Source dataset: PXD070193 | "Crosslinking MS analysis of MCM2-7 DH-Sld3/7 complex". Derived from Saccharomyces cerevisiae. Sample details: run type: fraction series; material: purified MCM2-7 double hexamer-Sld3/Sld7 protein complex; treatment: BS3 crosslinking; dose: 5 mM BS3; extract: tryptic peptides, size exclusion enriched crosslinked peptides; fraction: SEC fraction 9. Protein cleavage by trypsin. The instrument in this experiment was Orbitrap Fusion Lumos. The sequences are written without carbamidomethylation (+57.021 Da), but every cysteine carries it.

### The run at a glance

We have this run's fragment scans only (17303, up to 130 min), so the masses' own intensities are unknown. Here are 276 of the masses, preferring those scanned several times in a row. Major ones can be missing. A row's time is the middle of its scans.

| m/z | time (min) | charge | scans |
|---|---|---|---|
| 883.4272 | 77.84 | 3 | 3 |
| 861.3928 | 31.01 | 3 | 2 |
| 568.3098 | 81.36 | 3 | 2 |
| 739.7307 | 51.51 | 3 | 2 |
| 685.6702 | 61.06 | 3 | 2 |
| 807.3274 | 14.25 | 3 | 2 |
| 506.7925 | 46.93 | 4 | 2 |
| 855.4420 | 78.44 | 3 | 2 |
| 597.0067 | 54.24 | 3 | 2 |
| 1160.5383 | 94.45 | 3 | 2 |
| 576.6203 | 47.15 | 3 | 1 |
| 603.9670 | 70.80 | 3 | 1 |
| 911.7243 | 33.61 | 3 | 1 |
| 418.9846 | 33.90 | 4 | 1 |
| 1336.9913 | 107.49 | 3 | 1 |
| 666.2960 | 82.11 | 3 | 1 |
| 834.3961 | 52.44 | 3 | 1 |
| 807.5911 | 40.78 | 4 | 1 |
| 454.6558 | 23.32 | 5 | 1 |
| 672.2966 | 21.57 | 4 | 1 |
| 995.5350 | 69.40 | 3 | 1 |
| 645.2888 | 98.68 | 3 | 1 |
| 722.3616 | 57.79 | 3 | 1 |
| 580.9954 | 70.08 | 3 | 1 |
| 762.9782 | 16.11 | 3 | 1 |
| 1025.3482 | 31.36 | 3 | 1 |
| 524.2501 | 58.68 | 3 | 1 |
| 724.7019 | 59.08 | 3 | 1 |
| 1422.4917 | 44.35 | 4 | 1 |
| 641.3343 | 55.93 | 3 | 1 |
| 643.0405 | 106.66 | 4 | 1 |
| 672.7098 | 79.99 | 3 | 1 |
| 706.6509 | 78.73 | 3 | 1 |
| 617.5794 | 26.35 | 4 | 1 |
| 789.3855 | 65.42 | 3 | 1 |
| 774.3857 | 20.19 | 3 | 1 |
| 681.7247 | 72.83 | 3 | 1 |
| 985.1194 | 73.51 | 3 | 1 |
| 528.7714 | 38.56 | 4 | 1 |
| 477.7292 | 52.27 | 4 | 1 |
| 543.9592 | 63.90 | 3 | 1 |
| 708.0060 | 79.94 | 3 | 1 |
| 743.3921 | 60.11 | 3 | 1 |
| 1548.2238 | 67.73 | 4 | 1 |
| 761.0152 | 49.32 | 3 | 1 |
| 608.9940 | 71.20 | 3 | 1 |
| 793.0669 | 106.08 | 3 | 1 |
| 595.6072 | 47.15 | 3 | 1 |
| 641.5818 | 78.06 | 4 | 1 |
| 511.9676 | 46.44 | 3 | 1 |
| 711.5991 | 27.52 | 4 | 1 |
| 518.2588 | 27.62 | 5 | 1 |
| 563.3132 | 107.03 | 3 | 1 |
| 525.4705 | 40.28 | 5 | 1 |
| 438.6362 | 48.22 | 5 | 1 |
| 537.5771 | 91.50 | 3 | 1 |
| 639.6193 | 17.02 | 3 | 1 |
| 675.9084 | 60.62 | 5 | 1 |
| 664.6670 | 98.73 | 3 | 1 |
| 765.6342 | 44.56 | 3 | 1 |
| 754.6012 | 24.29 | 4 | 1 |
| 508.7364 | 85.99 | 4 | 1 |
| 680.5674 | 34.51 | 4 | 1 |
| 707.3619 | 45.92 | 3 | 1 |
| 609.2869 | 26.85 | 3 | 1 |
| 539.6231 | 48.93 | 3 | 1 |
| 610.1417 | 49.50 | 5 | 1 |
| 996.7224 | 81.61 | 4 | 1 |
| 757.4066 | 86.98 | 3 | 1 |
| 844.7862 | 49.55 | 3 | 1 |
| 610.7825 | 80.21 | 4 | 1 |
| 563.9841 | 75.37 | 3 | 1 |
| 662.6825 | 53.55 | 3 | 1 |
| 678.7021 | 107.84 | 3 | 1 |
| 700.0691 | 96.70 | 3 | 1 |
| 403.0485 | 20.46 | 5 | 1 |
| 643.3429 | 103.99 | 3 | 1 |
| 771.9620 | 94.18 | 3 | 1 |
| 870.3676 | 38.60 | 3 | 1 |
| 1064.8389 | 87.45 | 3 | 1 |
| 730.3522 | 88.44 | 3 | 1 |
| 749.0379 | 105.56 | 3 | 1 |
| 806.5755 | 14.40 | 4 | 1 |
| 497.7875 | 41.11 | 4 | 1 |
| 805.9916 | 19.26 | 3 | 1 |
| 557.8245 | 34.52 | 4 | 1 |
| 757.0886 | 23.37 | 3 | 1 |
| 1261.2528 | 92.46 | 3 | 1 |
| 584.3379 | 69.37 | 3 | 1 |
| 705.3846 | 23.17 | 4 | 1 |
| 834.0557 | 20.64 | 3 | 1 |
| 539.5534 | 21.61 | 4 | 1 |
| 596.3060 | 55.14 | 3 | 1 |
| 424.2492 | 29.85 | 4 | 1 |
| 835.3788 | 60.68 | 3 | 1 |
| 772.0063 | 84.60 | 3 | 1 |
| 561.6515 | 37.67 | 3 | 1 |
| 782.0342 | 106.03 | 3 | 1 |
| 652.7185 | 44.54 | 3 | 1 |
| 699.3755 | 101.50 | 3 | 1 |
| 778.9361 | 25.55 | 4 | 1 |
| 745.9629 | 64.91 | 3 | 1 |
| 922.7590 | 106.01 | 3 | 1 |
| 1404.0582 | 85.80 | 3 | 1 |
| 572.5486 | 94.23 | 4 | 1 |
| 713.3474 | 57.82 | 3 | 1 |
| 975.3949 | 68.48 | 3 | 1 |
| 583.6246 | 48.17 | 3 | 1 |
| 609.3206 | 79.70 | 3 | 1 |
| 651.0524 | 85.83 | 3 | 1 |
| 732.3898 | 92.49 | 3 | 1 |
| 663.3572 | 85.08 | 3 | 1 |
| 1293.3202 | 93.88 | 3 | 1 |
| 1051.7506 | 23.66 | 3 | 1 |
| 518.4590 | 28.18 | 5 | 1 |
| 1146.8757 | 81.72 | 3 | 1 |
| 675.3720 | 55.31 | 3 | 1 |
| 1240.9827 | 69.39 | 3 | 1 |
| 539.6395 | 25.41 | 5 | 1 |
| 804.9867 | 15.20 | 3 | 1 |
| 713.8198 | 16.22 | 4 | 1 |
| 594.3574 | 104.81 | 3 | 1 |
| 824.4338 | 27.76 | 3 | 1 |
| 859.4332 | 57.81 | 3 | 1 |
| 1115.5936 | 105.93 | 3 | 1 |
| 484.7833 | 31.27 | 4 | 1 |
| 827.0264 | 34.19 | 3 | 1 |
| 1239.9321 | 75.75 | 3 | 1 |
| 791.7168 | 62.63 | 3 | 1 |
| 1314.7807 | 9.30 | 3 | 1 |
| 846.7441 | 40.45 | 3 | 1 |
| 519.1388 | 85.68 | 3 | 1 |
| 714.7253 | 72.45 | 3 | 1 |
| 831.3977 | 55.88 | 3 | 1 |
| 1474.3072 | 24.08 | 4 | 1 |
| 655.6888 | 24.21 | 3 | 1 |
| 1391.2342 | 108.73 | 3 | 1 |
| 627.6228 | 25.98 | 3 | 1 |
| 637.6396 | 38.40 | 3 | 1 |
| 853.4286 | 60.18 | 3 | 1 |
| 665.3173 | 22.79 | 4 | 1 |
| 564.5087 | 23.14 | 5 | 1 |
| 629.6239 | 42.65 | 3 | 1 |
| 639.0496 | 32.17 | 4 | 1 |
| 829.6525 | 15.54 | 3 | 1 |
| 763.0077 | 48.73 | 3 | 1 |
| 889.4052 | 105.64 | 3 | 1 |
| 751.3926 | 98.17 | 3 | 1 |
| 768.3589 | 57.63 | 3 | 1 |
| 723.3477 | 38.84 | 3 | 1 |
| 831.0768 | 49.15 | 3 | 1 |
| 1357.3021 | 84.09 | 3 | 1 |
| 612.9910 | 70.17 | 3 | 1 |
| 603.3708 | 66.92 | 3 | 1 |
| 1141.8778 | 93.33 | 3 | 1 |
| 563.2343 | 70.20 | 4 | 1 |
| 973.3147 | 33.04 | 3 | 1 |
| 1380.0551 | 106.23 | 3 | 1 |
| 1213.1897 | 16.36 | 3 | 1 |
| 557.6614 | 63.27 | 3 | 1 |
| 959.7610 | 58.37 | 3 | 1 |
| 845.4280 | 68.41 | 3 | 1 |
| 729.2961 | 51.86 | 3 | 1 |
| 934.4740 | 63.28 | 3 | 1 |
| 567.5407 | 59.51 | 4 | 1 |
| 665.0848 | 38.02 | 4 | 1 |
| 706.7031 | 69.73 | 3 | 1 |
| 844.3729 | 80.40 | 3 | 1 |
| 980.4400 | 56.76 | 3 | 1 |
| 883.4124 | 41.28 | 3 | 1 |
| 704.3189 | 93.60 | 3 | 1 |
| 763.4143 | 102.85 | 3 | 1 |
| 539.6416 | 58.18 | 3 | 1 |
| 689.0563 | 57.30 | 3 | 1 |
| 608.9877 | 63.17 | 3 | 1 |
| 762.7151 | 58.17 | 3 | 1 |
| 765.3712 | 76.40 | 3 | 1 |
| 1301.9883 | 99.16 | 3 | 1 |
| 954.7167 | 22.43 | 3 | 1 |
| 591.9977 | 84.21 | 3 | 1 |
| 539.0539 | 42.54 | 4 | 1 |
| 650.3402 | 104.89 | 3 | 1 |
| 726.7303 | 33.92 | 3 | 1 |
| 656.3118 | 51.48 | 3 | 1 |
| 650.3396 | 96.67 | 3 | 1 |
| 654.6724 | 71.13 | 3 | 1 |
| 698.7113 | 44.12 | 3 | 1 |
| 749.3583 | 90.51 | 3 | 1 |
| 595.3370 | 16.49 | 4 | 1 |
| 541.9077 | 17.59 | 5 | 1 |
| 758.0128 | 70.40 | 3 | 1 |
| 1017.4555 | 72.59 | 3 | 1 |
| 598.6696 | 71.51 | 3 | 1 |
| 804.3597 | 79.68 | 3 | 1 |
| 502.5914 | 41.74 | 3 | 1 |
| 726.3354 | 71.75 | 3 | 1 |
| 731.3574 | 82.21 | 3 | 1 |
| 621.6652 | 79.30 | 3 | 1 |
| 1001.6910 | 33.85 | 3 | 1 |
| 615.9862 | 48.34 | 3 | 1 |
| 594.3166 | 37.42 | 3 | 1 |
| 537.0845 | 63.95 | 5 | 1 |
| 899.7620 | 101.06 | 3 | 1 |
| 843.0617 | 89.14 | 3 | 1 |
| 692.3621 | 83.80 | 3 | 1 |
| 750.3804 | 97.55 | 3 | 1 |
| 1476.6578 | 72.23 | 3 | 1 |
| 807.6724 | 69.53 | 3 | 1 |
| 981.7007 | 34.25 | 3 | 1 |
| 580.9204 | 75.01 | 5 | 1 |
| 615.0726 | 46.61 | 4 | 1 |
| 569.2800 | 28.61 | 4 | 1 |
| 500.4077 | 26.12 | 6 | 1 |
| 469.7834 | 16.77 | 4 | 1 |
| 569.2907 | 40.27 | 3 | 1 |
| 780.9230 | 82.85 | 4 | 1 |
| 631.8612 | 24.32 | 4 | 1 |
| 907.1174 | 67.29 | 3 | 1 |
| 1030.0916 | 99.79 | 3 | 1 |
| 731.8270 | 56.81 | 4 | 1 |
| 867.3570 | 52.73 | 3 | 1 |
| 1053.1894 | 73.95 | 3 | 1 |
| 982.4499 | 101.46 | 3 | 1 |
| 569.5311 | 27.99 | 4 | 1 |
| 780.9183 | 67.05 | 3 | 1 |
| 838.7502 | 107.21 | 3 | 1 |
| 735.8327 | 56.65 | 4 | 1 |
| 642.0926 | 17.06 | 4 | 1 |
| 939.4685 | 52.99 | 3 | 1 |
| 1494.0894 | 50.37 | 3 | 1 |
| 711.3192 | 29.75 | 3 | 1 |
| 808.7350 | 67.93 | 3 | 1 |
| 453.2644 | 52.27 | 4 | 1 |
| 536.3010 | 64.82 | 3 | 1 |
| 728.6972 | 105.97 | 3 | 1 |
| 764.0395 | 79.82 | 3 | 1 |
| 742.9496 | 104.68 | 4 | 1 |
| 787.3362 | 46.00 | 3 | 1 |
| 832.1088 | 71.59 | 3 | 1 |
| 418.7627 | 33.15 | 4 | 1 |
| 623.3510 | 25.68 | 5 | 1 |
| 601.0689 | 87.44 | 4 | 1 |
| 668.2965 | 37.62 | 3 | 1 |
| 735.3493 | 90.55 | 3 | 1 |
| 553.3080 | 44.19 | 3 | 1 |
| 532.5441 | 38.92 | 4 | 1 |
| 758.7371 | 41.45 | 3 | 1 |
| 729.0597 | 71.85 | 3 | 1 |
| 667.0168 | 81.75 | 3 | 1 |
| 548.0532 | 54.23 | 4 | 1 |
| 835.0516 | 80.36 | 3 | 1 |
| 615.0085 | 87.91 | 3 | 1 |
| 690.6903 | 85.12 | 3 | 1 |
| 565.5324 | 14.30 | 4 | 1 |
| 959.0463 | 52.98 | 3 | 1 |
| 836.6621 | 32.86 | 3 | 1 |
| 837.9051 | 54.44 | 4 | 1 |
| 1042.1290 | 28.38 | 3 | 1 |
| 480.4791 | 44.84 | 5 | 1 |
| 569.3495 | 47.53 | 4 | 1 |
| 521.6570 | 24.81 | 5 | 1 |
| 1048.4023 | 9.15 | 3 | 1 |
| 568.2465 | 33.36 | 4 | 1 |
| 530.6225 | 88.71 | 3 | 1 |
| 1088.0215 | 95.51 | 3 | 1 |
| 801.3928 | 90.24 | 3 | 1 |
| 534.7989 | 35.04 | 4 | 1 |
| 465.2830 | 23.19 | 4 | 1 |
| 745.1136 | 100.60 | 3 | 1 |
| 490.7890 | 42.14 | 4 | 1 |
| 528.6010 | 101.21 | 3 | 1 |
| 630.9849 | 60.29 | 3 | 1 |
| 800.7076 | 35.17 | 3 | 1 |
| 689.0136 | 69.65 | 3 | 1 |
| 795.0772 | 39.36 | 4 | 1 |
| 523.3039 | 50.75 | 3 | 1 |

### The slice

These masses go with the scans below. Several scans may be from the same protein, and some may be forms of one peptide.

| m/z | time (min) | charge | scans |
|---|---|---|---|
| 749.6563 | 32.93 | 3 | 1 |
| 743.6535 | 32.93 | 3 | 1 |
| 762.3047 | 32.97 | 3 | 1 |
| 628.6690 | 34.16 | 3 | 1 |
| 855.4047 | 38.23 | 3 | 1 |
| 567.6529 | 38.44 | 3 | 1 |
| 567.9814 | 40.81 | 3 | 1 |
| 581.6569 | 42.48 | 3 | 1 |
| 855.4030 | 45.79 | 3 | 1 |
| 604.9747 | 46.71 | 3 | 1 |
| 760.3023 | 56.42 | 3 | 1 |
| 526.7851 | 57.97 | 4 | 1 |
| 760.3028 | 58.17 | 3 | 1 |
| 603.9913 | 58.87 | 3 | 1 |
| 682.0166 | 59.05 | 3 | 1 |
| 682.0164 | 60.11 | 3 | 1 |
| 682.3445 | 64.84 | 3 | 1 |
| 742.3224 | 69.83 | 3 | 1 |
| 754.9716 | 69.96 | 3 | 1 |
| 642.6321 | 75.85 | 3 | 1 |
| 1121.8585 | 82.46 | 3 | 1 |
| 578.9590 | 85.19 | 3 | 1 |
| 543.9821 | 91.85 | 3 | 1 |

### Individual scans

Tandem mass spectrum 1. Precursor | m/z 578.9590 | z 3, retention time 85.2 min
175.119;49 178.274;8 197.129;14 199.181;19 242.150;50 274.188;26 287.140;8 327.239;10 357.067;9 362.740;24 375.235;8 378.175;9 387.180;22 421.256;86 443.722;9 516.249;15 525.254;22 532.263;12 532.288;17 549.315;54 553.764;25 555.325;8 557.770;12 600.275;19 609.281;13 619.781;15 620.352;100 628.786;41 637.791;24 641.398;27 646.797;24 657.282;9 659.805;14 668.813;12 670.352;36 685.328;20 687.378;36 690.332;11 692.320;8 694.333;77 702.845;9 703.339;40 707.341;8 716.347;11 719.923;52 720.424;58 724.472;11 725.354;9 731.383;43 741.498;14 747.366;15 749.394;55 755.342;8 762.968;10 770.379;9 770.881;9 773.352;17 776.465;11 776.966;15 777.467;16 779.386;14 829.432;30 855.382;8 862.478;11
What each peak is:
y1 +R	175.119
y2 +V	274.188
y3 +F	421.256
y4 +Q	549.315
y5 +A	620.352
y6 +E(+23.96)	773.352
y6++	387.180
y7++ +L	443.722
y8++ +Y	525.254
y12++	747.366
b3 +AGL	242.150
y4-NH3	532.288
y6-H2O	755.342
y6-H2O++	378.175
y8-H2O++	516.249
Leading candidate: AGLLTETYLEAQFVR with an aluminium ion in place of three protons (+23.958 Da); the site is not settled, probability 90%
Source protein: DNA replication licensing factor MCM7 (MCM7, P38132)

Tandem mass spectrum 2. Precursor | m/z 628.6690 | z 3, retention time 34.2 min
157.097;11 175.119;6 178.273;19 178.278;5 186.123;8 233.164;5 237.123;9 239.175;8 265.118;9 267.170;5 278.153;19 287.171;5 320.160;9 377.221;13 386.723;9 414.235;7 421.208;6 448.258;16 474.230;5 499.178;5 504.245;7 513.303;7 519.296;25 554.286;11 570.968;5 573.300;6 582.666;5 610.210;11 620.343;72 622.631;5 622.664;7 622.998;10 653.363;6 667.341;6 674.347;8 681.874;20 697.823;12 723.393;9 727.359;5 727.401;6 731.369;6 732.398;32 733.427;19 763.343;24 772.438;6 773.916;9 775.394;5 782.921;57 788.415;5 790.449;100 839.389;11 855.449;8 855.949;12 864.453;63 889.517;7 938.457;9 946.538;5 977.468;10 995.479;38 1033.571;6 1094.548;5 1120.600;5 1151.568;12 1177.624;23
What each peak is:
y2 +MK	278.153
y3 +V	377.221
y4 +A	448.258
y5 +A	519.296
y6 +T	620.343
y7 +L	733.427
y8 +G	790.449
y9 +V	889.517
y10 +G	946.538
y11 +S	1033.571
y12 +S	1120.600
y13 +G	1177.624
y14++ +K	653.363
y15++ +G	681.874
y16++ +T	732.398
y17++ +T	782.921
y18++ +Y	864.453
b2 +GV	157.097
b3 +Y	320.160
b4 +T	421.208
b10	938.457
b11 +G	995.479
b12 +V	1094.548
b13 +G	1151.568
y8-H2O	772.438
y8-H2O++	386.723
y16-H2O++	723.393
y17-H2O++	773.916
y18-H2O++	855.449
b5-H2O	504.245
b11-H2O	977.468
b15-H2O++	674.347
parent-H2O+++	622.664
parent-NH3+++	622.998
internal-GK	186.123
internal-YT-CO	237.123
internal-YT	265.118
internal-TGK	287.171
y18-H2O++ M+1	855.949
Leading candidate: GVYTTGKGSSGVGLTAAVMK, probability 99%
Source protein: DNA replication licensing factor MCM7 (MCM7, P38132)

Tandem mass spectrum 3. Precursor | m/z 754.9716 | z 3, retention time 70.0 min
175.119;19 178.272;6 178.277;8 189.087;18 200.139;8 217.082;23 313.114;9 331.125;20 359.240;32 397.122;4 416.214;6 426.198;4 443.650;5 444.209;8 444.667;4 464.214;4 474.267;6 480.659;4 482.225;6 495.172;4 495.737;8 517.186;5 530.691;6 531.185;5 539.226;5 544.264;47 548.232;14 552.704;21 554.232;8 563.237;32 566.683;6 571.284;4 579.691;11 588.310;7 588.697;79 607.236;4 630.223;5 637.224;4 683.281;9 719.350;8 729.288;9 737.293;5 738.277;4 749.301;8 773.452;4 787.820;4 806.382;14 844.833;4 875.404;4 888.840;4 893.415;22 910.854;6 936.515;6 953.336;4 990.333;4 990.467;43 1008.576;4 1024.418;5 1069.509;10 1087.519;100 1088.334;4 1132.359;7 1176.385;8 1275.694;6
What each peak is:
y1 +R	175.119
y3 +AL	359.240
y4 +D	474.267
y5 +N	588.310
y6 +M	719.350
y7 +S	806.382
y8 +S	893.415
y9 +P	990.467
y9++	495.737
y10 +P	1087.519
y10++	544.264
y15++	844.833
b2 +SE	217.082
b3 +N	331.125
b4 +L	444.209
b10	1176.385
y5-NH3	571.284
y8-H2O	875.404
y10-H2O	1069.509
b3-H2O	313.114
b4-H2O	426.198
a2	189.087
a4	416.214
parent-NH3+++	749.301
Leading candidate: SENLMDTTMDPPSSMNDALR and a calcium ion in place of two protons (+37.947 Da), position not fixed by the fragments, probability 90%
Source protein: DNA replication licensing factor MCM7 (MCM7, P38132)

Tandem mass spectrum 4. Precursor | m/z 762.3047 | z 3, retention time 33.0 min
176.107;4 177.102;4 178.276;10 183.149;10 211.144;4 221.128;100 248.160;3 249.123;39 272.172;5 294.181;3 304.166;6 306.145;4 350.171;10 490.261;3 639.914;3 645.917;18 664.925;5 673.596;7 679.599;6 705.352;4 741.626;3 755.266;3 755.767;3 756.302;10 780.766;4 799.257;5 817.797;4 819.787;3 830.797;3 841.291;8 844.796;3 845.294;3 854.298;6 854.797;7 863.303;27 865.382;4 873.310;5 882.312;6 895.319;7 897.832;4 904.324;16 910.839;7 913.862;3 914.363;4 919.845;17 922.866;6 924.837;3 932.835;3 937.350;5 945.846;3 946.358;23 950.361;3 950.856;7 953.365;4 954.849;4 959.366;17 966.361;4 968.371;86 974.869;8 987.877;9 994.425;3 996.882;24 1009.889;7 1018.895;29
What each peak is:
y2 +TK	248.160
y4 +NQ	490.261
y6 +SQ	705.352
y7 +C	865.382
y8 +E	994.425
y12++	755.266
y13++ +E	819.787
y14++ +S	863.303
y15++ +L	919.845
y16++ +P	968.371
y16+++	645.917
y17++ +T	1018.895
y17+++	679.599
b2 +TF	249.123
b3 +T	350.171
y14-H2O++	854.298
y14-NH3++	854.797
y15-H2O++	910.839
y16-H2O++	959.366
y17-H2O++	1009.889
a2	221.128
parent-H2O+++	756.302
internal-PL-CO	183.149
internal-PL	211.144
y12++ M+1	755.767
Leading candidate: TFTPLSECTSEECSQNQTK with a calcium ion in place of two protons (+37.947 Da) (unlocalised), probability 90%
Source protein: DNA replication licensing factor MCM7 (MCM7, P38132)

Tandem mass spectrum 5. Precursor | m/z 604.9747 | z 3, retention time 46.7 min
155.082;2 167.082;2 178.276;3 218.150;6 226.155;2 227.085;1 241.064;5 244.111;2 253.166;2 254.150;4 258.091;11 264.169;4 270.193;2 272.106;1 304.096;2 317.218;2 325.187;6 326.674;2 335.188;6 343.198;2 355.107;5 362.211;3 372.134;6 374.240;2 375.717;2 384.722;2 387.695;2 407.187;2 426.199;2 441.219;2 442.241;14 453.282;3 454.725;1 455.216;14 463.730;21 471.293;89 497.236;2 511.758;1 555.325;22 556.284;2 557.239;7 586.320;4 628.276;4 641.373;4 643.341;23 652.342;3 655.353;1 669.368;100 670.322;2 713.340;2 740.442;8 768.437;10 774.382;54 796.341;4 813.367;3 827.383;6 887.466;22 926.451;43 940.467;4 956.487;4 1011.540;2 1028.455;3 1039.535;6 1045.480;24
What each peak is: nothing assigned
Leading candidate: not identified

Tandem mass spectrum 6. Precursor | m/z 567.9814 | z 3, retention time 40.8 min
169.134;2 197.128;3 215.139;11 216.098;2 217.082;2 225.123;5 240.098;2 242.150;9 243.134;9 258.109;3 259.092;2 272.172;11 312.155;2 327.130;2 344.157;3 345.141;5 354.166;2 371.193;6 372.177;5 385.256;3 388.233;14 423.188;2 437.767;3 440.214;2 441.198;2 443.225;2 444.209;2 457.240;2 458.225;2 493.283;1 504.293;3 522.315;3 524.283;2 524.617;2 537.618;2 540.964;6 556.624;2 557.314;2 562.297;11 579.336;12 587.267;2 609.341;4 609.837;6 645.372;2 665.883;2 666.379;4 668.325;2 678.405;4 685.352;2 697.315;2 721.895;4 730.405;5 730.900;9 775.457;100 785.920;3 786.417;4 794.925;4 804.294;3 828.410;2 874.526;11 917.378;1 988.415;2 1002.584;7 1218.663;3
What each peak is:
y2 +PR	272.172
y3 +I	385.256
y4 +H	522.315
y5 +G	579.336
y6 +V	678.405
y7 +P	775.457
y7++	388.233
y8 +V	874.526
y8++	437.767
y9 +Q	1002.584
y11 +SQ(+0.98)	1218.663
y11++	609.837
y12++ +L	666.379
y13++ +E	730.900
y14++ +Q	794.925
b2 +IQ	242.150
b3 +E	371.193
b7	828.410
y9-NH3++	493.283
y13-H2O++	721.895
y14-H2O++	785.920
y14-NH3++	786.417
b2-NH3	225.123
b3-NH3	354.166
internal-VP-CO	169.134
internal-VP	197.128
internal-EL-CO	215.139
internal-SQ(+0.98)	217.082
internal-QE-H2O	240.098
internal-EL	243.134
internal-QE	258.109
internal-SQ(+0.98)Q-H2O	327.130
internal-SQ(+0.98)Q	345.141
internal-SQ(+0.98)QV	444.209
internal-QELS	458.225
internal-PVGHI	504.293
Leading candidate: IQELSQ(+0.98)QVPVGHIPR, probability 80%; or IQ(+0.98)ELSQQVPVGHIPR, probability 10%
Source protein: DNA replication licensing factor MCM7 (MCM7, P38132)

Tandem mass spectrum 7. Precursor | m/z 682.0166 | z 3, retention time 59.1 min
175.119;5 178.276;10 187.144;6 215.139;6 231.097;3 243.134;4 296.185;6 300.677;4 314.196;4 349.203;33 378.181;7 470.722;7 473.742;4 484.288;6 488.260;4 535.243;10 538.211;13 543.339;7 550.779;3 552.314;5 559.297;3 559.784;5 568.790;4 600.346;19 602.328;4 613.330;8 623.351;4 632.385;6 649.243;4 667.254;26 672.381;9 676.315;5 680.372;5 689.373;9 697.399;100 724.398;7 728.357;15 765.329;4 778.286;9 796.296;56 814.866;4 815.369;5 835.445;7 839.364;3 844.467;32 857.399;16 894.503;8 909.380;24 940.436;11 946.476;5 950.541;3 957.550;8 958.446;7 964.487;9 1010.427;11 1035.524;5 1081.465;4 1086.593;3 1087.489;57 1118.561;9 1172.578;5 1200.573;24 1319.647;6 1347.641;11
What each peak is:
y1 +R	175.119
y5	600.346
y5++	300.677
y6 +P	697.399
y6++	349.203
y7 +F	844.467
y8 +L	957.550
y9 +E	1086.593
b4	484.288
b5 +E	613.330
b6 +D	728.357
b7 +E	857.399
b8 +T	958.446
b9 +E	1087.489
b10 +L	1200.573
b11 +F	1347.641
y6-NH3	680.372
b8-H2O	940.436
b8-H2O++	470.722
b9-H2O++	535.243
a10	1172.578
a11	1319.647
internal-LT-CO	187.144
internal-LT	215.139
internal-ET	231.097
internal-EL	243.134
Leading candidate: REVVEDETELFPPNLTR, probability 99%
Source protein: DNA replication licensing factor MCM7 (MCM7, P38132)

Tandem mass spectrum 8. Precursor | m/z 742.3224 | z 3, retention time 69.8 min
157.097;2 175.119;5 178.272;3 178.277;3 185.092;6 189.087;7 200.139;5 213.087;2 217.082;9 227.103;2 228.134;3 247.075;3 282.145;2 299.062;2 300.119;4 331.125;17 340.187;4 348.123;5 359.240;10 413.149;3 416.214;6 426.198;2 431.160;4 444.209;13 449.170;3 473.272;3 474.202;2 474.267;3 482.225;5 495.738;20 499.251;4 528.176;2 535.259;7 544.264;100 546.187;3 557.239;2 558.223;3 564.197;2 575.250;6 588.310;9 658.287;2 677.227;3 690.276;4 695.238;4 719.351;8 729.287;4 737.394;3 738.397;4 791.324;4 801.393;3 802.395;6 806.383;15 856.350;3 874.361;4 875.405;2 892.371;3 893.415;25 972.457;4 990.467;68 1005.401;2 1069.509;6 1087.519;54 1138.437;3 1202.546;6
Relative to scan 3, the neutral mass is about 37.95 Da lighter. Shared peaks include scan 3's y5, y6, y7, y8, y9, y9++, y10 and y10++. Shifted by that mass: that scan's b10 to 1138.437.
What each peak is:
y1 +R	175.119
y3 +AL	359.240
y4 +D	474.267
y5 +N	588.310
y6 +M	719.351
y7 +S	806.383
y8 +S	893.415
y9 +P	990.467
y9++	495.738
y10 +P	1087.519
y10++	544.264
y11 +D	1202.546
b2 +SE	217.082
b3 +N	331.125
b4 +L	444.209
b5 +M	575.250
b6 +D	690.276
b7 +T	791.324
b8 +T	892.371
b10 +MD	1138.437
y8-H2O	875.405
y9-H2O	972.457
y10-H2O	1069.509
y10-H2O++	535.259
y12-H2O++	658.287
b4-H2O	426.198
b5-H2O	557.239
b5-NH3	558.223
b8-H2O	874.361
b9-H2O	1005.401
a2	189.087
a4	416.214
internal-PS-CO	157.097
internal-PS	185.092
internal-NL-CO	200.139
internal-DP	213.087
internal-NL	228.134
internal-MD	247.075
internal-PPS	282.145
internal-MDT	348.123
internal-MDTT	449.170
internal-NLMD	474.202
Leading candidate: SENLMDTTMDPPSSMNDALR, probability 99%
Source protein: DNA replication licensing factor MCM7 (MCM7, P38132)

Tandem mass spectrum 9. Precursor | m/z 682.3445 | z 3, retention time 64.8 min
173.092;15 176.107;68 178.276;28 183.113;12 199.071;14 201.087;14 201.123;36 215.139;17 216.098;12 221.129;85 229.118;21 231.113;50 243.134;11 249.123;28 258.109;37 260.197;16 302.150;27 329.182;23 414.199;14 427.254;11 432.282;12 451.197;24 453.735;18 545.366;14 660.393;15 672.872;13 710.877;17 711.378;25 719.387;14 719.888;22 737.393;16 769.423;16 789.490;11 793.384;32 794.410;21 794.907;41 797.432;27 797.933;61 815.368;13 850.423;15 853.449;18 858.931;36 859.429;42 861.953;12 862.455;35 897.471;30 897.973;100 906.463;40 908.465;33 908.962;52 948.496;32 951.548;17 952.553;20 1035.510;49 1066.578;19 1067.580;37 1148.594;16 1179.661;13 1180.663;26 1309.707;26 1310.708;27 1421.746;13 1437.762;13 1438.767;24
What each peak is:
y11++	672.872
y12++ +E	737.393
y13++ +D	794.907
y14++ +E	859.429
y15++ +V	908.962
b2 +EV	229.118
y14-H2O++	850.423
a2	201.123
Leading candidate: EVVEDETELFPPN(+0.98)LTRR, probability 40%
Source protein: DNA replication licensing factor MCM7 (MCM7, P38132), if the peptide is right

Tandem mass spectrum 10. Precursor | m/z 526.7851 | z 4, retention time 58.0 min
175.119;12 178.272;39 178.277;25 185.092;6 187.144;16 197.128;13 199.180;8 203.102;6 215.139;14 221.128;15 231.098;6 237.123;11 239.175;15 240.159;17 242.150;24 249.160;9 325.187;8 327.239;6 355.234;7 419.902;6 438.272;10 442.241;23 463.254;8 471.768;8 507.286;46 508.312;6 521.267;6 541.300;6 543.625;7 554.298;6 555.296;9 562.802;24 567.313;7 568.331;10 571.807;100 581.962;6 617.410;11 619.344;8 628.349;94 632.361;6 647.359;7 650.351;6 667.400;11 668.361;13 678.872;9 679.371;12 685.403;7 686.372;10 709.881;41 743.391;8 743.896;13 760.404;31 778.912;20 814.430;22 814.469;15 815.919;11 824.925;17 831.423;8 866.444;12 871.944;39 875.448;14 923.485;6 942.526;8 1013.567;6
Relative to scan 1, this peptide measures about 369.26 Da heavier. Recurring here: scan 1's b3. Moved by the same mass, divided by the ion's charge: scan 1's y6++ to 571.807 (y9++ here), y7++ to 628.349 (y10++ here), y8++ to 709.881 (y11++ here).
What each peak is:
y4	568.331
y5 +V	667.400
y6 +F	814.469
y7 +Q	942.526
y7++	471.768
y8 +A	1013.567
y8++	507.286
y9++ +E	571.807
y10++ +L	628.349
y11++ +Y	709.881
y12++ +T	760.404
y13++ +E	824.925
y14++ +T	875.448
b3 +AGL	242.150
b4 +L	355.234
b7 +TET	686.372
y7-NH3++	463.254
y9-H2O++	562.802
y10-H2O++	619.344
y13-H2O++	815.919
y14-H2O++	866.444
y15-NH3++	923.485
b5-H2O	438.272
b6-H2O	567.313
b7-H2O	668.361
b8-H2O	831.423
a4	327.239
internal-LT-CO	187.144
internal-LT-H2O	197.128
internal-TE-CO	203.102
internal-LT	215.139
internal-TE	231.098
Leading candidate: AGLLTETYLEAQFVRQHK, probability 99%
Source protein: DNA replication licensing factor MCM7 (MCM7, P38132)

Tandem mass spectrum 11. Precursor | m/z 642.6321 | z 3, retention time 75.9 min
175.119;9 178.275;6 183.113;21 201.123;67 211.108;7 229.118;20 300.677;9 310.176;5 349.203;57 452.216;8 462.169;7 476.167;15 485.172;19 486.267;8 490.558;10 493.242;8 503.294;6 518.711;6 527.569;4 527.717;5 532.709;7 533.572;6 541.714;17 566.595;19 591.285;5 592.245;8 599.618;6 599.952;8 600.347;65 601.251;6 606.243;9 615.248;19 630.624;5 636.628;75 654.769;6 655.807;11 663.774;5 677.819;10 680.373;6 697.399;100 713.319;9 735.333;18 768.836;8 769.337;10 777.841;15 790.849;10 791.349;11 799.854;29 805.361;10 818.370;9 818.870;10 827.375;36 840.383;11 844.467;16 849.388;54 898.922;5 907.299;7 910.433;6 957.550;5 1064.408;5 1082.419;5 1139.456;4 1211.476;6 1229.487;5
Compared with scan 7, the neutral mass is about 118.15 Da lighter. Shared peaks include scan 7's y1, y5, y5++, y6, y6++, y7 and y8. Shifted by that mass: scan 7's b10 to 1082.419 (b9 here), b11 to 1229.487 (b10 here).
What each peak is:
y1 +R	175.119
y4 +NLT	503.294
y5 +P	600.347
y5++	300.677
y6 +P	697.399
y6++	349.203
y7 +F	844.467
y8 +L	957.550
y11++ +ETE(+37.95)	677.819
y12++ +D	735.333
y13++ +E	799.854
y13+++	533.572
y14++ +V	849.388
y14+++	566.595
y15++ +V	898.922
y15+++	599.618
b2 +EV	229.118
b9	1082.419
b10 +F	1229.487
y4-NH3	486.267
y6-NH3	680.373
y13-H2O++	790.849
y14-H2O++	840.383
b2-H2O	211.108
b3-H2O	310.176
b9-H2O	1064.408
b10-H2O	1211.476
a2	201.123
parent-H2O+++	636.628
y15+++ M+1	599.952
y13-H2O++ M+1	791.349
Leading candidate: EVVEDETELFPPNLTR + a calcium ion in place of two protons (+37.947 Da) (site open), probability 90%
Source protein: DNA replication licensing factor MCM7 (MCM7, P38132)

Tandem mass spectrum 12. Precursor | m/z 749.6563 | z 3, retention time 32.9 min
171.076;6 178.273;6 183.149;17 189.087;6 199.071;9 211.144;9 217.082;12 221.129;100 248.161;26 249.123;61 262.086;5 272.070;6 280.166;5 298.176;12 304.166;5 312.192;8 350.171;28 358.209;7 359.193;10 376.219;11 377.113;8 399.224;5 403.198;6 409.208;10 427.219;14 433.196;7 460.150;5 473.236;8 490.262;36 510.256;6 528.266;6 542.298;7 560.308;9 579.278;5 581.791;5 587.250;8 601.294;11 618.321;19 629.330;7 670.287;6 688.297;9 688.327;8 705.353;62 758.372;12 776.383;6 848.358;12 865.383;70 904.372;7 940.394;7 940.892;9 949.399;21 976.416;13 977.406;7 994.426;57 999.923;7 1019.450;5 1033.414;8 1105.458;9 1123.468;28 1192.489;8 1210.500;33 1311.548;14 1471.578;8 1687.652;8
Compared with scan 4, the neutral mass is about 37.95 Da lighter. The peaks in common include that scan's b2, b3, y2, y4, y6, y7 and y8. Moved by the same mass, divided by the ion's charge: that scan's y16++ to 949.399, y17++ to 999.923.
What each peak is:
y2 +TK	248.161
y3 +Q	376.219
y4 +N	490.262
y5 +Q	618.321
y6 +S	705.353
y7 +C	865.383
y7++	433.196
y8 +E	994.426
y9 +E	1123.468
y10 +S	1210.500
y11 +T	1311.548
y12 +C	1471.578
y14 +SE	1687.652
y16++ +PL	949.399
y17++ +T	999.923
b2 +TF	249.123
b3 +T	350.171
b5 +PL	560.308
b7 +SE	776.383
y3-H2O	358.209
y3-NH3	359.193
y4-NH3	473.236
y5-NH3	601.294
y6-NH3	688.327
y7-NH3	848.358
y8-H2O	976.416
y8-NH3	977.406
y9-H2O	1105.458
y10-H2O	1192.489
y16-H2O++	940.394
y16-NH3++	940.892
b5-H2O	542.298
b6-H2O	629.330
b7-H2O	758.372
b9-H2O	1019.450
a2	221.129
internal-TS-H2O	171.076
internal-PL-CO	183.149
internal-TS	189.087
internal-SE-H2O	199.071
internal-PL	211.144
internal-SE	217.082
internal-CT	262.086
internal-PLS-H2O	280.166
internal-PLS	298.176
internal-TPL	312.192
internal-SEC	377.113
internal-TPLS	399.224
internal-PLSE	427.219
internal-PLSEC	587.250
internal-PLSECT	688.297
Leading candidate: TFTPLSECTSEECSQNQTK, probability 99%
Source protein: DNA replication licensing factor MCM7 (MCM7, P38132)

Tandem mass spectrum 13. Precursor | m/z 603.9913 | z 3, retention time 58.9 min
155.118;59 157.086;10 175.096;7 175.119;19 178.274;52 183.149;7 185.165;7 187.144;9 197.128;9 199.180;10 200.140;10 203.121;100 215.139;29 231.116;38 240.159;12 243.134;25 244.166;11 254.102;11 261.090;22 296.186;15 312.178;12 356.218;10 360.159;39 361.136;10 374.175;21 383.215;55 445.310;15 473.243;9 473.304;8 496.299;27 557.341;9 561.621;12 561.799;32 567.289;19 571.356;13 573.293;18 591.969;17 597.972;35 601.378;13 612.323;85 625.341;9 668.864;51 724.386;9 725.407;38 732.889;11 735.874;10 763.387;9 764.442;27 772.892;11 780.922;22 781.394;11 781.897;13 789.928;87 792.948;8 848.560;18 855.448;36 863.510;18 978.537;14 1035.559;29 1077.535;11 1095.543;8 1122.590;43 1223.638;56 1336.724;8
What each peak is:
y5	601.378
y6 +Y	764.442
y7 +V	863.510
y8 +D	978.537
y9 +G	1035.559
y10 +S	1122.590
y10++	561.799
y11 +T	1223.638
y11++	612.323
y12 +I	1336.724
y12++	668.864
y13++ +L	725.407
y14++ +E	789.928
y15++ +M	855.448
b2 +VM	231.116
b3 +E	360.159
b4 +L	473.243
y2-H2O	200.140
y14-H2O++	780.922
a2	203.121
internal-IT-CO	187.144
internal-IT-H2O	197.128
internal-IT	215.139
internal-EL	243.134
internal-ME	261.090
internal-ELI	356.218
internal-TSGD	361.136
internal-MEL	374.175
Leading candidate: VMELITSGDVYNRLAK picked at isotope +1, probability 99%
Source protein: DNA replication licensing factor MCM7 (MCM7, P38132)

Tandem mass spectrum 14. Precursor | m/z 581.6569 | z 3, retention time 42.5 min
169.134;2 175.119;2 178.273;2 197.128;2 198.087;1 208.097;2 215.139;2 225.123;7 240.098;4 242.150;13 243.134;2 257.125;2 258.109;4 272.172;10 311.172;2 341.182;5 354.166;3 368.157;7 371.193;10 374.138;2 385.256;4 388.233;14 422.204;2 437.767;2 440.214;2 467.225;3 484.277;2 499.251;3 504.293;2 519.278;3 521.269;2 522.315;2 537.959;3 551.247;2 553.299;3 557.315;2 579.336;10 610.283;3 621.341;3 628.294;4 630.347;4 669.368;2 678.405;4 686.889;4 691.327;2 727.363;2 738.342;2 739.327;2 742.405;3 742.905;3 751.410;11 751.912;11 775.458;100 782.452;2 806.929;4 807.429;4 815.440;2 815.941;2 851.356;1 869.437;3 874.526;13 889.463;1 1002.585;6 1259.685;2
What each peak is: nothing assigned
Leading candidate: no confident match

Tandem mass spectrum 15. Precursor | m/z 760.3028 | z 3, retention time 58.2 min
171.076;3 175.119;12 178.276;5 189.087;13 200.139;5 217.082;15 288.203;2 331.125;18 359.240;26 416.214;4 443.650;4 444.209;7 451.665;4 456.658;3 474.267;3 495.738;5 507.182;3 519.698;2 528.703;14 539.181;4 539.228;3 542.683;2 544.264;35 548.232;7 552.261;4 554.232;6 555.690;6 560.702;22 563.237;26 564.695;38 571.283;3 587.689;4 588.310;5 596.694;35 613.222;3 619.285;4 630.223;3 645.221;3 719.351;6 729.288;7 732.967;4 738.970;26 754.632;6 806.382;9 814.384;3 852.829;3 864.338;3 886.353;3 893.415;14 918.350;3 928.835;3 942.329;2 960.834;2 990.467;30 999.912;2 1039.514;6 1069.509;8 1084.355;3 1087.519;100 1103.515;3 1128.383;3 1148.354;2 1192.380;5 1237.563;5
Compared with scan 3, the neutral mass is about 15.99 Da heavier. The peaks in common include scan 3's y5, y6, y7, y8, y9, y9++, y10 and y10++. Shifted by that mass, divided by the ion's charge: scan 3's b10 to 1192.380, y15++ to 852.829.
What each peak is:
y1 +R	175.119
y2 +L	288.203
y3 +A	359.240
y4 +D	474.267
y5 +N	588.310
y6 +M	719.351
y7 +S	806.382
y8 +S	893.415
y9 +P	990.467
y9++	495.738
y10 +P	1087.519
y10++	544.264
y15++	852.829
y16++ +M	918.350
b2 +SE	217.082
b3 +N	331.125
b4 +L	444.209
b10	1192.380
y5-NH3	571.283
y10-H2O	1069.509
y16-CH4SO++	886.353
b10-CH4SO	1128.383
a2	189.087
a4	416.214
parent-CH4SO+++	738.970
parent-NH3+++	754.632
Leading candidate: SENLMDTTM(+15.99)DPPSSMNDALR + a calcium ion in place of two protons (+37.947 Da) (site open), probability 75%; or SENLM(+15.99)DTTMDPPSSMNDALR with a calcium ion in place of two protons (+37.947 Da); the site is not settled, probability 15%
Source protein: DNA replication licensing factor MCM7 (MCM7, P38132)

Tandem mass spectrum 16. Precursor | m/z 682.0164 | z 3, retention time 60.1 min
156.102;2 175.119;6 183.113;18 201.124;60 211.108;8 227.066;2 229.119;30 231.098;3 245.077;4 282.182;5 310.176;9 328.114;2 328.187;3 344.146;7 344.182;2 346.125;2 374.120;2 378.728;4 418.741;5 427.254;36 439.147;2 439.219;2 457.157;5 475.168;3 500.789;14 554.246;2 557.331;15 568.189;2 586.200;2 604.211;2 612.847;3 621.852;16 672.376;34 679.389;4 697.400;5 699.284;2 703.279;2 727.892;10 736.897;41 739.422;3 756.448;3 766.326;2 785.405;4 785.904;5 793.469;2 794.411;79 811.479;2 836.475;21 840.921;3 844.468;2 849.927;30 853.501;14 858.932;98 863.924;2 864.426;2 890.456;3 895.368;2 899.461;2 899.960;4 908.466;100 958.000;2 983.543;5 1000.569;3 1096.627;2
Compared with scan 11, the neutral mass is about 118.15 Da heavier. Shared peaks include that scan's b2 and y1. Moved by the same mass, divided by the ion's charge: scan 11's y11++ to 736.897 (y12++ here), y12++ to 794.411 (y13++ here), y13++ to 858.932 (y14++ here), y14++ to 908.466 (y15++ here), y15++ to 958.000 (y16++ here).
What each peak is:
y1 +R	175.119
y6	756.448
y6++	378.728
y7 +P	853.501
y7++	427.254
y8 +F	1000.569
y8++	500.789
y9++ +L	557.331
y10++ +E	621.852
y11++ +T	672.376
y12++ +E	736.897
y13++ +D	794.411
y14++ +E	858.932
y15++ +V	908.466
y16++ +V	958.000
b2 +EV	229.119
b3 +V	328.187
y6-NH3	739.422
y7-NH3	836.475
y7-NH3++	418.741
y8-NH3	983.543
y9-NH3	1096.627
y10-H2O++	612.847
y12-H2O++	727.892
y13-H2O++	785.405
y13-NH3++	785.904
y14-H2O++	849.927
y15-H2O++	899.461
y15-NH3++	899.960
b2-H2O	211.108
b3-H2O	310.176
b4-H2O	439.219
b5-H2O	554.246
a2	201.124
internal-ED-H2O	227.066
internal-ET	231.098
internal-ED	245.077
internal-DET-H2O	328.114
internal-VED	344.146
internal-TEL	344.182
internal-DET	346.125
internal-EDE	374.120
internal-EDET	475.168
internal-PPNLTR	679.389
Leading candidate: EVVEDETELFPPNLTRR, probability 99%
Source protein: DNA replication licensing factor MCM7 (MCM7, P38132)

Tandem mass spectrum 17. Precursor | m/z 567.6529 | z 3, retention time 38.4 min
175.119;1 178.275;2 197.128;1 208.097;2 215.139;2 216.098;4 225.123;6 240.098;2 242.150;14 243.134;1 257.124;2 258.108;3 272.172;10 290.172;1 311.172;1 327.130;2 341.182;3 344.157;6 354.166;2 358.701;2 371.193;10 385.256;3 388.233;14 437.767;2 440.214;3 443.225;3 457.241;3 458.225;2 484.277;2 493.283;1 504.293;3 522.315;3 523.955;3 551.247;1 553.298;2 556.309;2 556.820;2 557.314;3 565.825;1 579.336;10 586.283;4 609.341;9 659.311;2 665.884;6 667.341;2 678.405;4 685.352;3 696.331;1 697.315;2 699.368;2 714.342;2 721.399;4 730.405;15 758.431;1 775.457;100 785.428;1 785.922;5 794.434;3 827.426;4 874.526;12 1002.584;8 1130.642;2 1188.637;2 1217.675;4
What each peak is:
y1 +R	175.119
y2 +P	272.172
y3 +I	385.256
y4 +H	522.315
y5 +G	579.336
y5++	290.172
y6 +V	678.405
y7 +P	775.457
y7++	388.233
y8 +V	874.526
y8++	437.767
y9 +Q	1002.584
y10 +Q	1130.642
y10++	565.825
y11 +S	1217.675
y11++	609.341
y12++ +L	665.884
y13++ +E	730.405
y14++ +Q	794.434
b2 +IQ	242.150
b3 +E	371.193
b4 +L	484.277
b6 +SQ	699.368
b7 +Q	827.426
y7-NH3	758.431
y9-NH3++	493.283
y10-NH3++	557.314
y13-H2O++	721.399
y14-H2O++	785.428
y14-NH3++	785.922
b2-NH3	225.123
b3-NH3	354.166
b5-H2O	553.298
internal-VP	197.128
internal-EL-CO	215.139
internal-SQ	216.098
internal-QE-H2O	240.098
internal-EL	243.134
internal-QQ	257.124
internal-QE	258.108
internal-SQQ	344.157
internal-SQQV	443.225
internal-LSQQ	457.241
internal-QELS	458.225
internal-PVGHI	504.293
Leading candidate: IQELSQQVPVGHIPR, probability 99%
Source protein: DNA replication licensing factor MCM7 (MCM7, P38132)

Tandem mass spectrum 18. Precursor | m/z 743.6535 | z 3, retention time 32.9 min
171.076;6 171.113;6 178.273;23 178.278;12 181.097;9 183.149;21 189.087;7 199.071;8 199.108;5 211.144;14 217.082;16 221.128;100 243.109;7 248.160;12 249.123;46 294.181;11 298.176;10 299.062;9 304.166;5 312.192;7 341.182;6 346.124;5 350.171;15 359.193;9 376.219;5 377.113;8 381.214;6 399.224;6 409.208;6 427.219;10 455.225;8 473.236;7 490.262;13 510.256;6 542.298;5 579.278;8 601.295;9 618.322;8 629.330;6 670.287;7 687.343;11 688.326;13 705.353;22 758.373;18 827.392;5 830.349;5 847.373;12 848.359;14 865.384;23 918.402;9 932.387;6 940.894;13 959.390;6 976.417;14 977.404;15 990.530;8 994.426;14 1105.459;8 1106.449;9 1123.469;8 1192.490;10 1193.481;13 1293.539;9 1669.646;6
What each peak is:
y2 +TK	248.160
y3 +Q	376.219
y4 +N	490.262
y5 +Q	618.322
y6 +S	705.353
y7 +C	865.384
y8 +E	994.426
y9 +E	1123.469
y10 +S(-18.01)	1192.490
y11 +T	1293.539
y14 +SEC	1669.646
b2 +TF	249.123
b3 +T	350.171
y3-NH3	359.193
y4-NH3	473.236
y5-NH3	601.295
y6-H2O	687.343
y6-NH3	688.326
y7-H2O	847.373
y7-NH3	848.359
y8-H2O	976.417
y8-NH3	977.404
y9-H2O	1105.459
y9-NH3	1106.449
b5-H2O	542.298
b6-H2O	629.330
b7-H2O	758.373
b8-H2O	918.402
a2	221.128
internal-TS(-18.01)	171.076
internal-TP-CO	171.113
internal-TP-H2O	181.097
internal-PL-CO	183.149
internal-SE-CO	189.087
internal-S(-18.01)E	199.071
internal-TP	199.108
internal-PL	211.144
internal-SE	217.082
internal-QN	243.109
internal-TPL-H2O	294.181
internal-PLS	298.176
internal-TPL	312.192
internal-SEC	377.113
internal-TPLS	399.224
internal-PLSE	427.219
Leading candidate: TFTPLSECTS(-18.01)EECSQNQTK, probability 45%; or TFTPLSECT(-18.01)SEECSQNQTK, probability 20%; or TFTPLS(-18.01)ECTSEECSQNQTK, probability 10%; or TFTPLSE(-18.01)CTSEECSQNQTK, probability 10%
Source protein: DNA replication licensing factor MCM7 (MCM7, P38132), if the peptide is right

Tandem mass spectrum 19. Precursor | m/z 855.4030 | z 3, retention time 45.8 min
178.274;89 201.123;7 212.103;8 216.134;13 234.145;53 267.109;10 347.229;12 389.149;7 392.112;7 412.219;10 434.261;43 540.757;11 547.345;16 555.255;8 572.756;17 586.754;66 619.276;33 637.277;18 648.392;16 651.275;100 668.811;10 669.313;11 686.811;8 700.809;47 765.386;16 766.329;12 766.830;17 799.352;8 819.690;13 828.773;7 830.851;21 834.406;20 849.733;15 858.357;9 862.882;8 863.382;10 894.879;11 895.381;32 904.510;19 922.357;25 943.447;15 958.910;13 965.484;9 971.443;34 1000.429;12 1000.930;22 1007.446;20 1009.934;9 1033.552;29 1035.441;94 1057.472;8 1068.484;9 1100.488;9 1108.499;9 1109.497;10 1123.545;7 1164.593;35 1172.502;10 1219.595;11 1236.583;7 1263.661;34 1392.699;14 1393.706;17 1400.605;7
What each peak is:
y2 +SK	234.145
y3 +I	347.229
y4 +S	434.261
y5 +I	547.345
y6 +T	648.392
y8 +QQ	904.510
y9 +E	1033.552
y10 +M	1164.593
y11 +V	1263.661
y12 +E	1392.699
y13++ +H	765.386
b3 +M(+15.99)DE	392.112
b8	922.357
b9 +I	1035.441
b10 +H	1172.502
b10++	586.754
b11++ +E	651.275
b12 +V	1400.605
b12++	700.809
b13++ +M	766.329
b14++ +E	830.851
b15++ +Q	894.879
b16++ +Q	958.910
b19++ +TIS	1109.497
y2-H2O	216.134
b8-CH4SO	858.357
b9-CH4SO	971.443
b10-CH4SO	1108.499
b17-H2O++	1000.429
b19-H2O++	1100.488
a9	1007.446
parent-NH3+++	849.733
internal-IS	201.123
internal-HE	267.109
internal-MEQ	389.149
b13++ M+1	766.830
b17-H2O++ M+1	1000.930
y12 M+1	1393.706
Leading candidate: M(+15.99)DESDRTAIHEVMEQQTISISK, probability 99%
Source protein: DNA replication licensing factor MCM7 (MCM7, P38132)

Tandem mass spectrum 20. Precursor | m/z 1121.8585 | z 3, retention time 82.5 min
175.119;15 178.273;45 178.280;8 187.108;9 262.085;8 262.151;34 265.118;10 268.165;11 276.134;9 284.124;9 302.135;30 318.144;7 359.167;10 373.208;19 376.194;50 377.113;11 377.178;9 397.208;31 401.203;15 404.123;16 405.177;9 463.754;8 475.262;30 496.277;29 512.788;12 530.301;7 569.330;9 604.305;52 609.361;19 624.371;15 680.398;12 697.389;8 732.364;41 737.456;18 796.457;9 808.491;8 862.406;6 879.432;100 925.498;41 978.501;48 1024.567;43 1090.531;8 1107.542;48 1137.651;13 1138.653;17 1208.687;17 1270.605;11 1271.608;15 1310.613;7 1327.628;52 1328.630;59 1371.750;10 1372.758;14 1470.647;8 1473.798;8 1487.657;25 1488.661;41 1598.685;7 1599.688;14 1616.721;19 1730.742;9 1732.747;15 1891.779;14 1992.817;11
What each peak is:
y1 +R	175.119
y2 +S	262.151
y3 +N	376.194
y4 +V	475.262
y5 +E	604.305
y6 +Q	732.364
y7 +F	879.432
y8 +V	978.501
y9 +E	1107.542
y10 +Y	1270.605
y11 +G	1327.628
y12 +C	1487.657
y14 +DQ	1730.742
b2 +VS	187.108
b3 +D	302.135
b4 +V	401.203
b7 +KPA	697.389
b8 +V	796.457
b9 +E	925.498
b10 +V	1024.567
b10++	512.788
b11 +I	1137.651
b11++	569.330
b12 +A	1208.687
b13 +Y	1371.750
y3-NH3	359.167
y7-NH3	862.406
y13-NH3	1598.685
b3-H2O	284.124
a4	373.208
internal-TC	262.085
internal-YT	265.118
internal-PAV	268.165
internal-FQ	276.134
internal-TCD	377.113
internal-PAVE	397.208
internal-CDQ	404.123
internal-FQE	405.177
internal-PAVEV	496.277
internal-PAVEVI	609.361
b11 M+1	1138.653
y10 M+1	1271.608
y11 M+1	1328.630
b13 M+1	1372.758
y12 M+1	1488.661
y13-NH3 M+1	1599.688
Leading candidate: VSDVKPAVEVIAYTCDQCGYEVFQEVNSR picked at isotope +1, probability 70%; or VSDVKPAVEVIAYTCDQ(+0.98)CGYEVFQEVNSR, probability 15%
Source protein: DNA replication licensing factor MCM7 (MCM7, P38132)

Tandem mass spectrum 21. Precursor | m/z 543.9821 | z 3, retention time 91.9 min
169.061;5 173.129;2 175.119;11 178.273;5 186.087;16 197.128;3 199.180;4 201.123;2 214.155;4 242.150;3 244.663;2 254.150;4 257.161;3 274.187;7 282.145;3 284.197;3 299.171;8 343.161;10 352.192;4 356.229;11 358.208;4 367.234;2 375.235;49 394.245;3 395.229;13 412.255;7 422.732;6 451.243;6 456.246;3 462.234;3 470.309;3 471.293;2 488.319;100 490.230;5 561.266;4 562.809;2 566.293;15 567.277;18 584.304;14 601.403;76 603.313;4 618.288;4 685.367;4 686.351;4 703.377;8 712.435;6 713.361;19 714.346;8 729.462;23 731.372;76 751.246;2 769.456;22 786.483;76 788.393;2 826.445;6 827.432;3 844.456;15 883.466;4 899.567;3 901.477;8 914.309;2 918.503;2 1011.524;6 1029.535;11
What each peak is:
y1 +R	175.119
y2 +V	274.187
y3 +T	375.235
y4 +I	488.319
y4++	244.663
y5 +L	601.403
y6 +Q	729.462
y7 +G	786.483
y8 +L	899.567
b2 +QI	242.150
b3 +K(+42.01)	412.255
b5 +GD	584.304
b6 +F	731.372
b7 +L	844.456
b7++	422.732
b8 +G	901.477
b8++	451.243
b9 +Q	1029.535
y2-NH3	257.161
y3-NH3	358.208
y4-H2O	470.309
y4-NH3	471.293
y6-NH3	712.435
y6-H2O++	356.229
y7-NH3	769.456
b3-H2O	394.245
b3-NH3	395.229
b5-H2O	566.293
b5-NH3	567.277
b6-H2O	713.361
b6-NH3	714.346
b7-H2O	826.445
b7-NH3	827.432
b8-H2O	883.466
b9-H2O	1011.524
b10-H2O++	562.809
a2	214.155
a6	703.377
internal-TV-CO	173.129
internal-GQ	186.087
internal-TV	201.123
internal-IK(+42.01)	284.197
internal-LGQ	299.171
internal-K(+42.01)GD	343.161
internal-IK(+42.01)GD	456.246
internal-K(+42.01)GDF	490.230
Leading candidate: QIK(+42.01)GDFLGQLITVR, probability 85%
Source protein: DNA replication licensing factor MCM7 (MCM7, P38132)

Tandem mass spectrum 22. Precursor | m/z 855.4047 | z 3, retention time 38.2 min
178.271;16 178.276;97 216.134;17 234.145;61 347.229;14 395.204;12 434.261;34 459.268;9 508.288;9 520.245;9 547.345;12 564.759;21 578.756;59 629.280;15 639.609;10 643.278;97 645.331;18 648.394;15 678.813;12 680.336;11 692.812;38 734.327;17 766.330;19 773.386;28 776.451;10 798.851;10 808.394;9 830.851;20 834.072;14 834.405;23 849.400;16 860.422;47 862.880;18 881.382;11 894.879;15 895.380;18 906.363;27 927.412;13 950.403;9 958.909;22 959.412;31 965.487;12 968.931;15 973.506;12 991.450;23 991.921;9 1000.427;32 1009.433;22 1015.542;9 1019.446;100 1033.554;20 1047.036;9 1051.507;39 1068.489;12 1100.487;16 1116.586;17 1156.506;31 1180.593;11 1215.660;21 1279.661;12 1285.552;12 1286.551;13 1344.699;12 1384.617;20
The same precursor as scan 19, but 8 min earlier. A modification may sit on another residue here, which would move the fragments between the two sites. Shared peaks include that scan's b15++, b16++, y2, y3, y4, y5, y6 and y9.
What each peak is:
y2 +SK	234.145
y3 +I	347.229
y4 +S	434.261
y5 +I	547.345
y6 +T	648.394
y7 +Q	776.451
y9 +EQ	1033.554
y10 +M(+15.99)	1180.593
y11 +V	1279.661
y13++ +HE	773.386
b8	906.363
b9 +I	1019.446
b10 +H	1156.506
b10++	578.756
b11 +E	1285.552
b11++	643.278
b12 +V	1384.617
b12++	692.812
b13++ +M(+15.99)	766.330
b14++ +E	830.851
b15++ +Q	894.879
b16++ +Q	958.909
b17++ +T	1009.433
y2-H2O	216.134
y9-H2O	1015.542
y10-CH4SO	1116.586
y11-CH4SO	1215.660
y12-CH4SO	1344.699
b16-NH3++	950.403
b17-H2O++	1000.427
b19-H2O++	1100.487
a9	991.450
parent-CH4SO+++	834.072
parent-H2O+++	849.400
parent-CH4SO+++ M+1	834.405
b15++ M+1	895.380
b16++ M+1	959.412
b11 M+1	1286.551
Leading candidate: MDESDRTAIHEVM(+15.99)EQQTISISK, probability 99%
Source protein: DNA replication licensing factor MCM7 (MCM7, P38132)

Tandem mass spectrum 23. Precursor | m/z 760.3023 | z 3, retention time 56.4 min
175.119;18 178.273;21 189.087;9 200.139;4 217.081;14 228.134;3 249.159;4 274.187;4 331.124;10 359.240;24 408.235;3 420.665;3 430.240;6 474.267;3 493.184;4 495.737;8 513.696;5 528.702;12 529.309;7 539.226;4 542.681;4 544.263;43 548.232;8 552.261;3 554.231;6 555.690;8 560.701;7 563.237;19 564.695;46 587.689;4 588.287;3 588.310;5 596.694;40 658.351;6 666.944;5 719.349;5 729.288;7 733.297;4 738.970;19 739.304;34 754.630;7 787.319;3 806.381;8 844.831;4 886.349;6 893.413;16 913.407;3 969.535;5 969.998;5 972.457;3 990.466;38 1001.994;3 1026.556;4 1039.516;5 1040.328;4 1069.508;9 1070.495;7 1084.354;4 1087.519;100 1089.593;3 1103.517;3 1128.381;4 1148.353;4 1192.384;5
Relative to scan 3, this peptide measures about 15.99 Da heavier. Recurring here: that scan's y6, y7, y8, y9, y9++, y10, y10++ and y15++. Moved by the same mass: scan 3's b10 to 1192.384.
What each peak is:
y1 +R	175.119
y3 +AL	359.240
y4 +D	474.267
y5 +N	588.310
y6 +M	719.349
y7 +S	806.381
y8 +S	893.413
y9 +P	990.466
y9++	495.737
y10 +P	1087.519
y10++	544.263
y14++	787.319
y15++ +D	844.831
b2 +SE	217.081
b3 +N	331.124
b10	1192.384
y9-H2O	972.457
y10-H2O	1069.508
y10-NH3	1070.495
b10-CH4SO	1128.381
a2	189.087
parent-CH4SO+++	738.970
parent-NH3+++	754.630
internal-NL-CO	200.139
internal-NL	228.134
parent-CH4SO+++ M+1	739.304
Leading candidate: SENLM(+15.99)DTTMDPPSSMNDALR with a calcium ion in place of two protons (+37.947 Da) (unlocalised), probability 80%; or SENLMDTTM(+15.99)DPPSSMNDALR + a calcium ion in place of two protons (+37.947 Da) (site open), probability 5%
Source protein: DNA replication licensing factor MCM7 (MCM7, P38132)

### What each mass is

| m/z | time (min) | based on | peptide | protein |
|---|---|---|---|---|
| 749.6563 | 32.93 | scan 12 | TFTPLSECTSEECSQNQTK | MCM7 |
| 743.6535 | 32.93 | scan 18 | TFTPLSECTS(-18.01)EECSQNQTK (only a guess) | MCM7, if the peptide is right |
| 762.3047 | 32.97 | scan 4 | TFTPLSECTSEECSQNQTK and a calcium ion in place of two protons (+37.947 Da), position not fixed by the fragments | MCM7 |
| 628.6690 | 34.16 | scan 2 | GVYTTGKGSSGVGLTAAVMK | MCM7 |
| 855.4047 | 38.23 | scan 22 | MDESDRTAIHEVM(+15.99)EQQTISISK | MCM7 |
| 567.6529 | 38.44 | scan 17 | IQELSQQVPVGHIPR | MCM7 |
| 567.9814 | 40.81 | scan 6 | IQELSQ(+0.98)QVPVGHIPR (site uncertain) | MCM7 |
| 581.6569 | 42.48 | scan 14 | unlabelled | - |
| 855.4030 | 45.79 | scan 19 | M(+15.99)DESDRTAIHEVMEQQTISISK | MCM7 |
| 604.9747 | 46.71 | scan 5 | unlabelled | - |
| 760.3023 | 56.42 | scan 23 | SENLM(+15.99)DTTMDPPSSMNDALR plus a calcium ion in place of two protons (+37.947 Da), site not determined (site uncertain) | MCM7 |
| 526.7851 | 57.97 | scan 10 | AGLLTETYLEAQFVRQHK | MCM7 |
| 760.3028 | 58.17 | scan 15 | SENLMDTTM(+15.99)DPPSSMNDALR, carrying a calcium ion in place of two protons (+37.947 Da) at an undetermined site (site uncertain) | MCM7 |
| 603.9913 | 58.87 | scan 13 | VMELITSGDVYNRLAK picked at isotope +1 | MCM7 |
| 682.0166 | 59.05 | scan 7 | REVVEDETELFPPNLTR | MCM7 |
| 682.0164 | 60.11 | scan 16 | EVVEDETELFPPNLTRR | MCM7 |
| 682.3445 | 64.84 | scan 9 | EVVEDETELFPPN(+0.98)LTRR (only a guess) | MCM7, if the peptide is right |
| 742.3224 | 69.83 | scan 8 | SENLMDTTMDPPSSMNDALR | MCM7 |
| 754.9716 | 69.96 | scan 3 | SENLMDTTMDPPSSMNDALR + a calcium ion in place of two protons (+37.947 Da) (site open) | MCM7 |
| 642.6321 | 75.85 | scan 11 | EVVEDETELFPPNLTR with a calcium ion in place of two protons (+37.947 Da); the site is not settled | MCM7 |
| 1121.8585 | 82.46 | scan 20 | VSDVKPAVEVIAYTCDQCGYEVFQEVNSR picked at isotope +1 (uncertain) | MCM7 |
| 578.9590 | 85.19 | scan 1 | AGLLTETYLEAQFVR plus an aluminium ion in place of three protons (+23.958 Da), site not determined | MCM7 |
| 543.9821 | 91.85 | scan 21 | QIK(+42.01)GDFLGQLITVR | MCM7 |

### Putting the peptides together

- Scans 1, 2, 3, 4, 6, 7, 8, 10, 11, 12, 13, 15, 16, 17, 19, 20, 21, 22 and 23: 13 peptides of DNA replication licensing factor MCM7 (MCM7, P38132). These scans cover residues 163-199, 229-242, 248-295, 315-329, 368-385, 401-416, 480-499 and 529-550 of its 845 residues. Scans 9 and 18 may belong here too.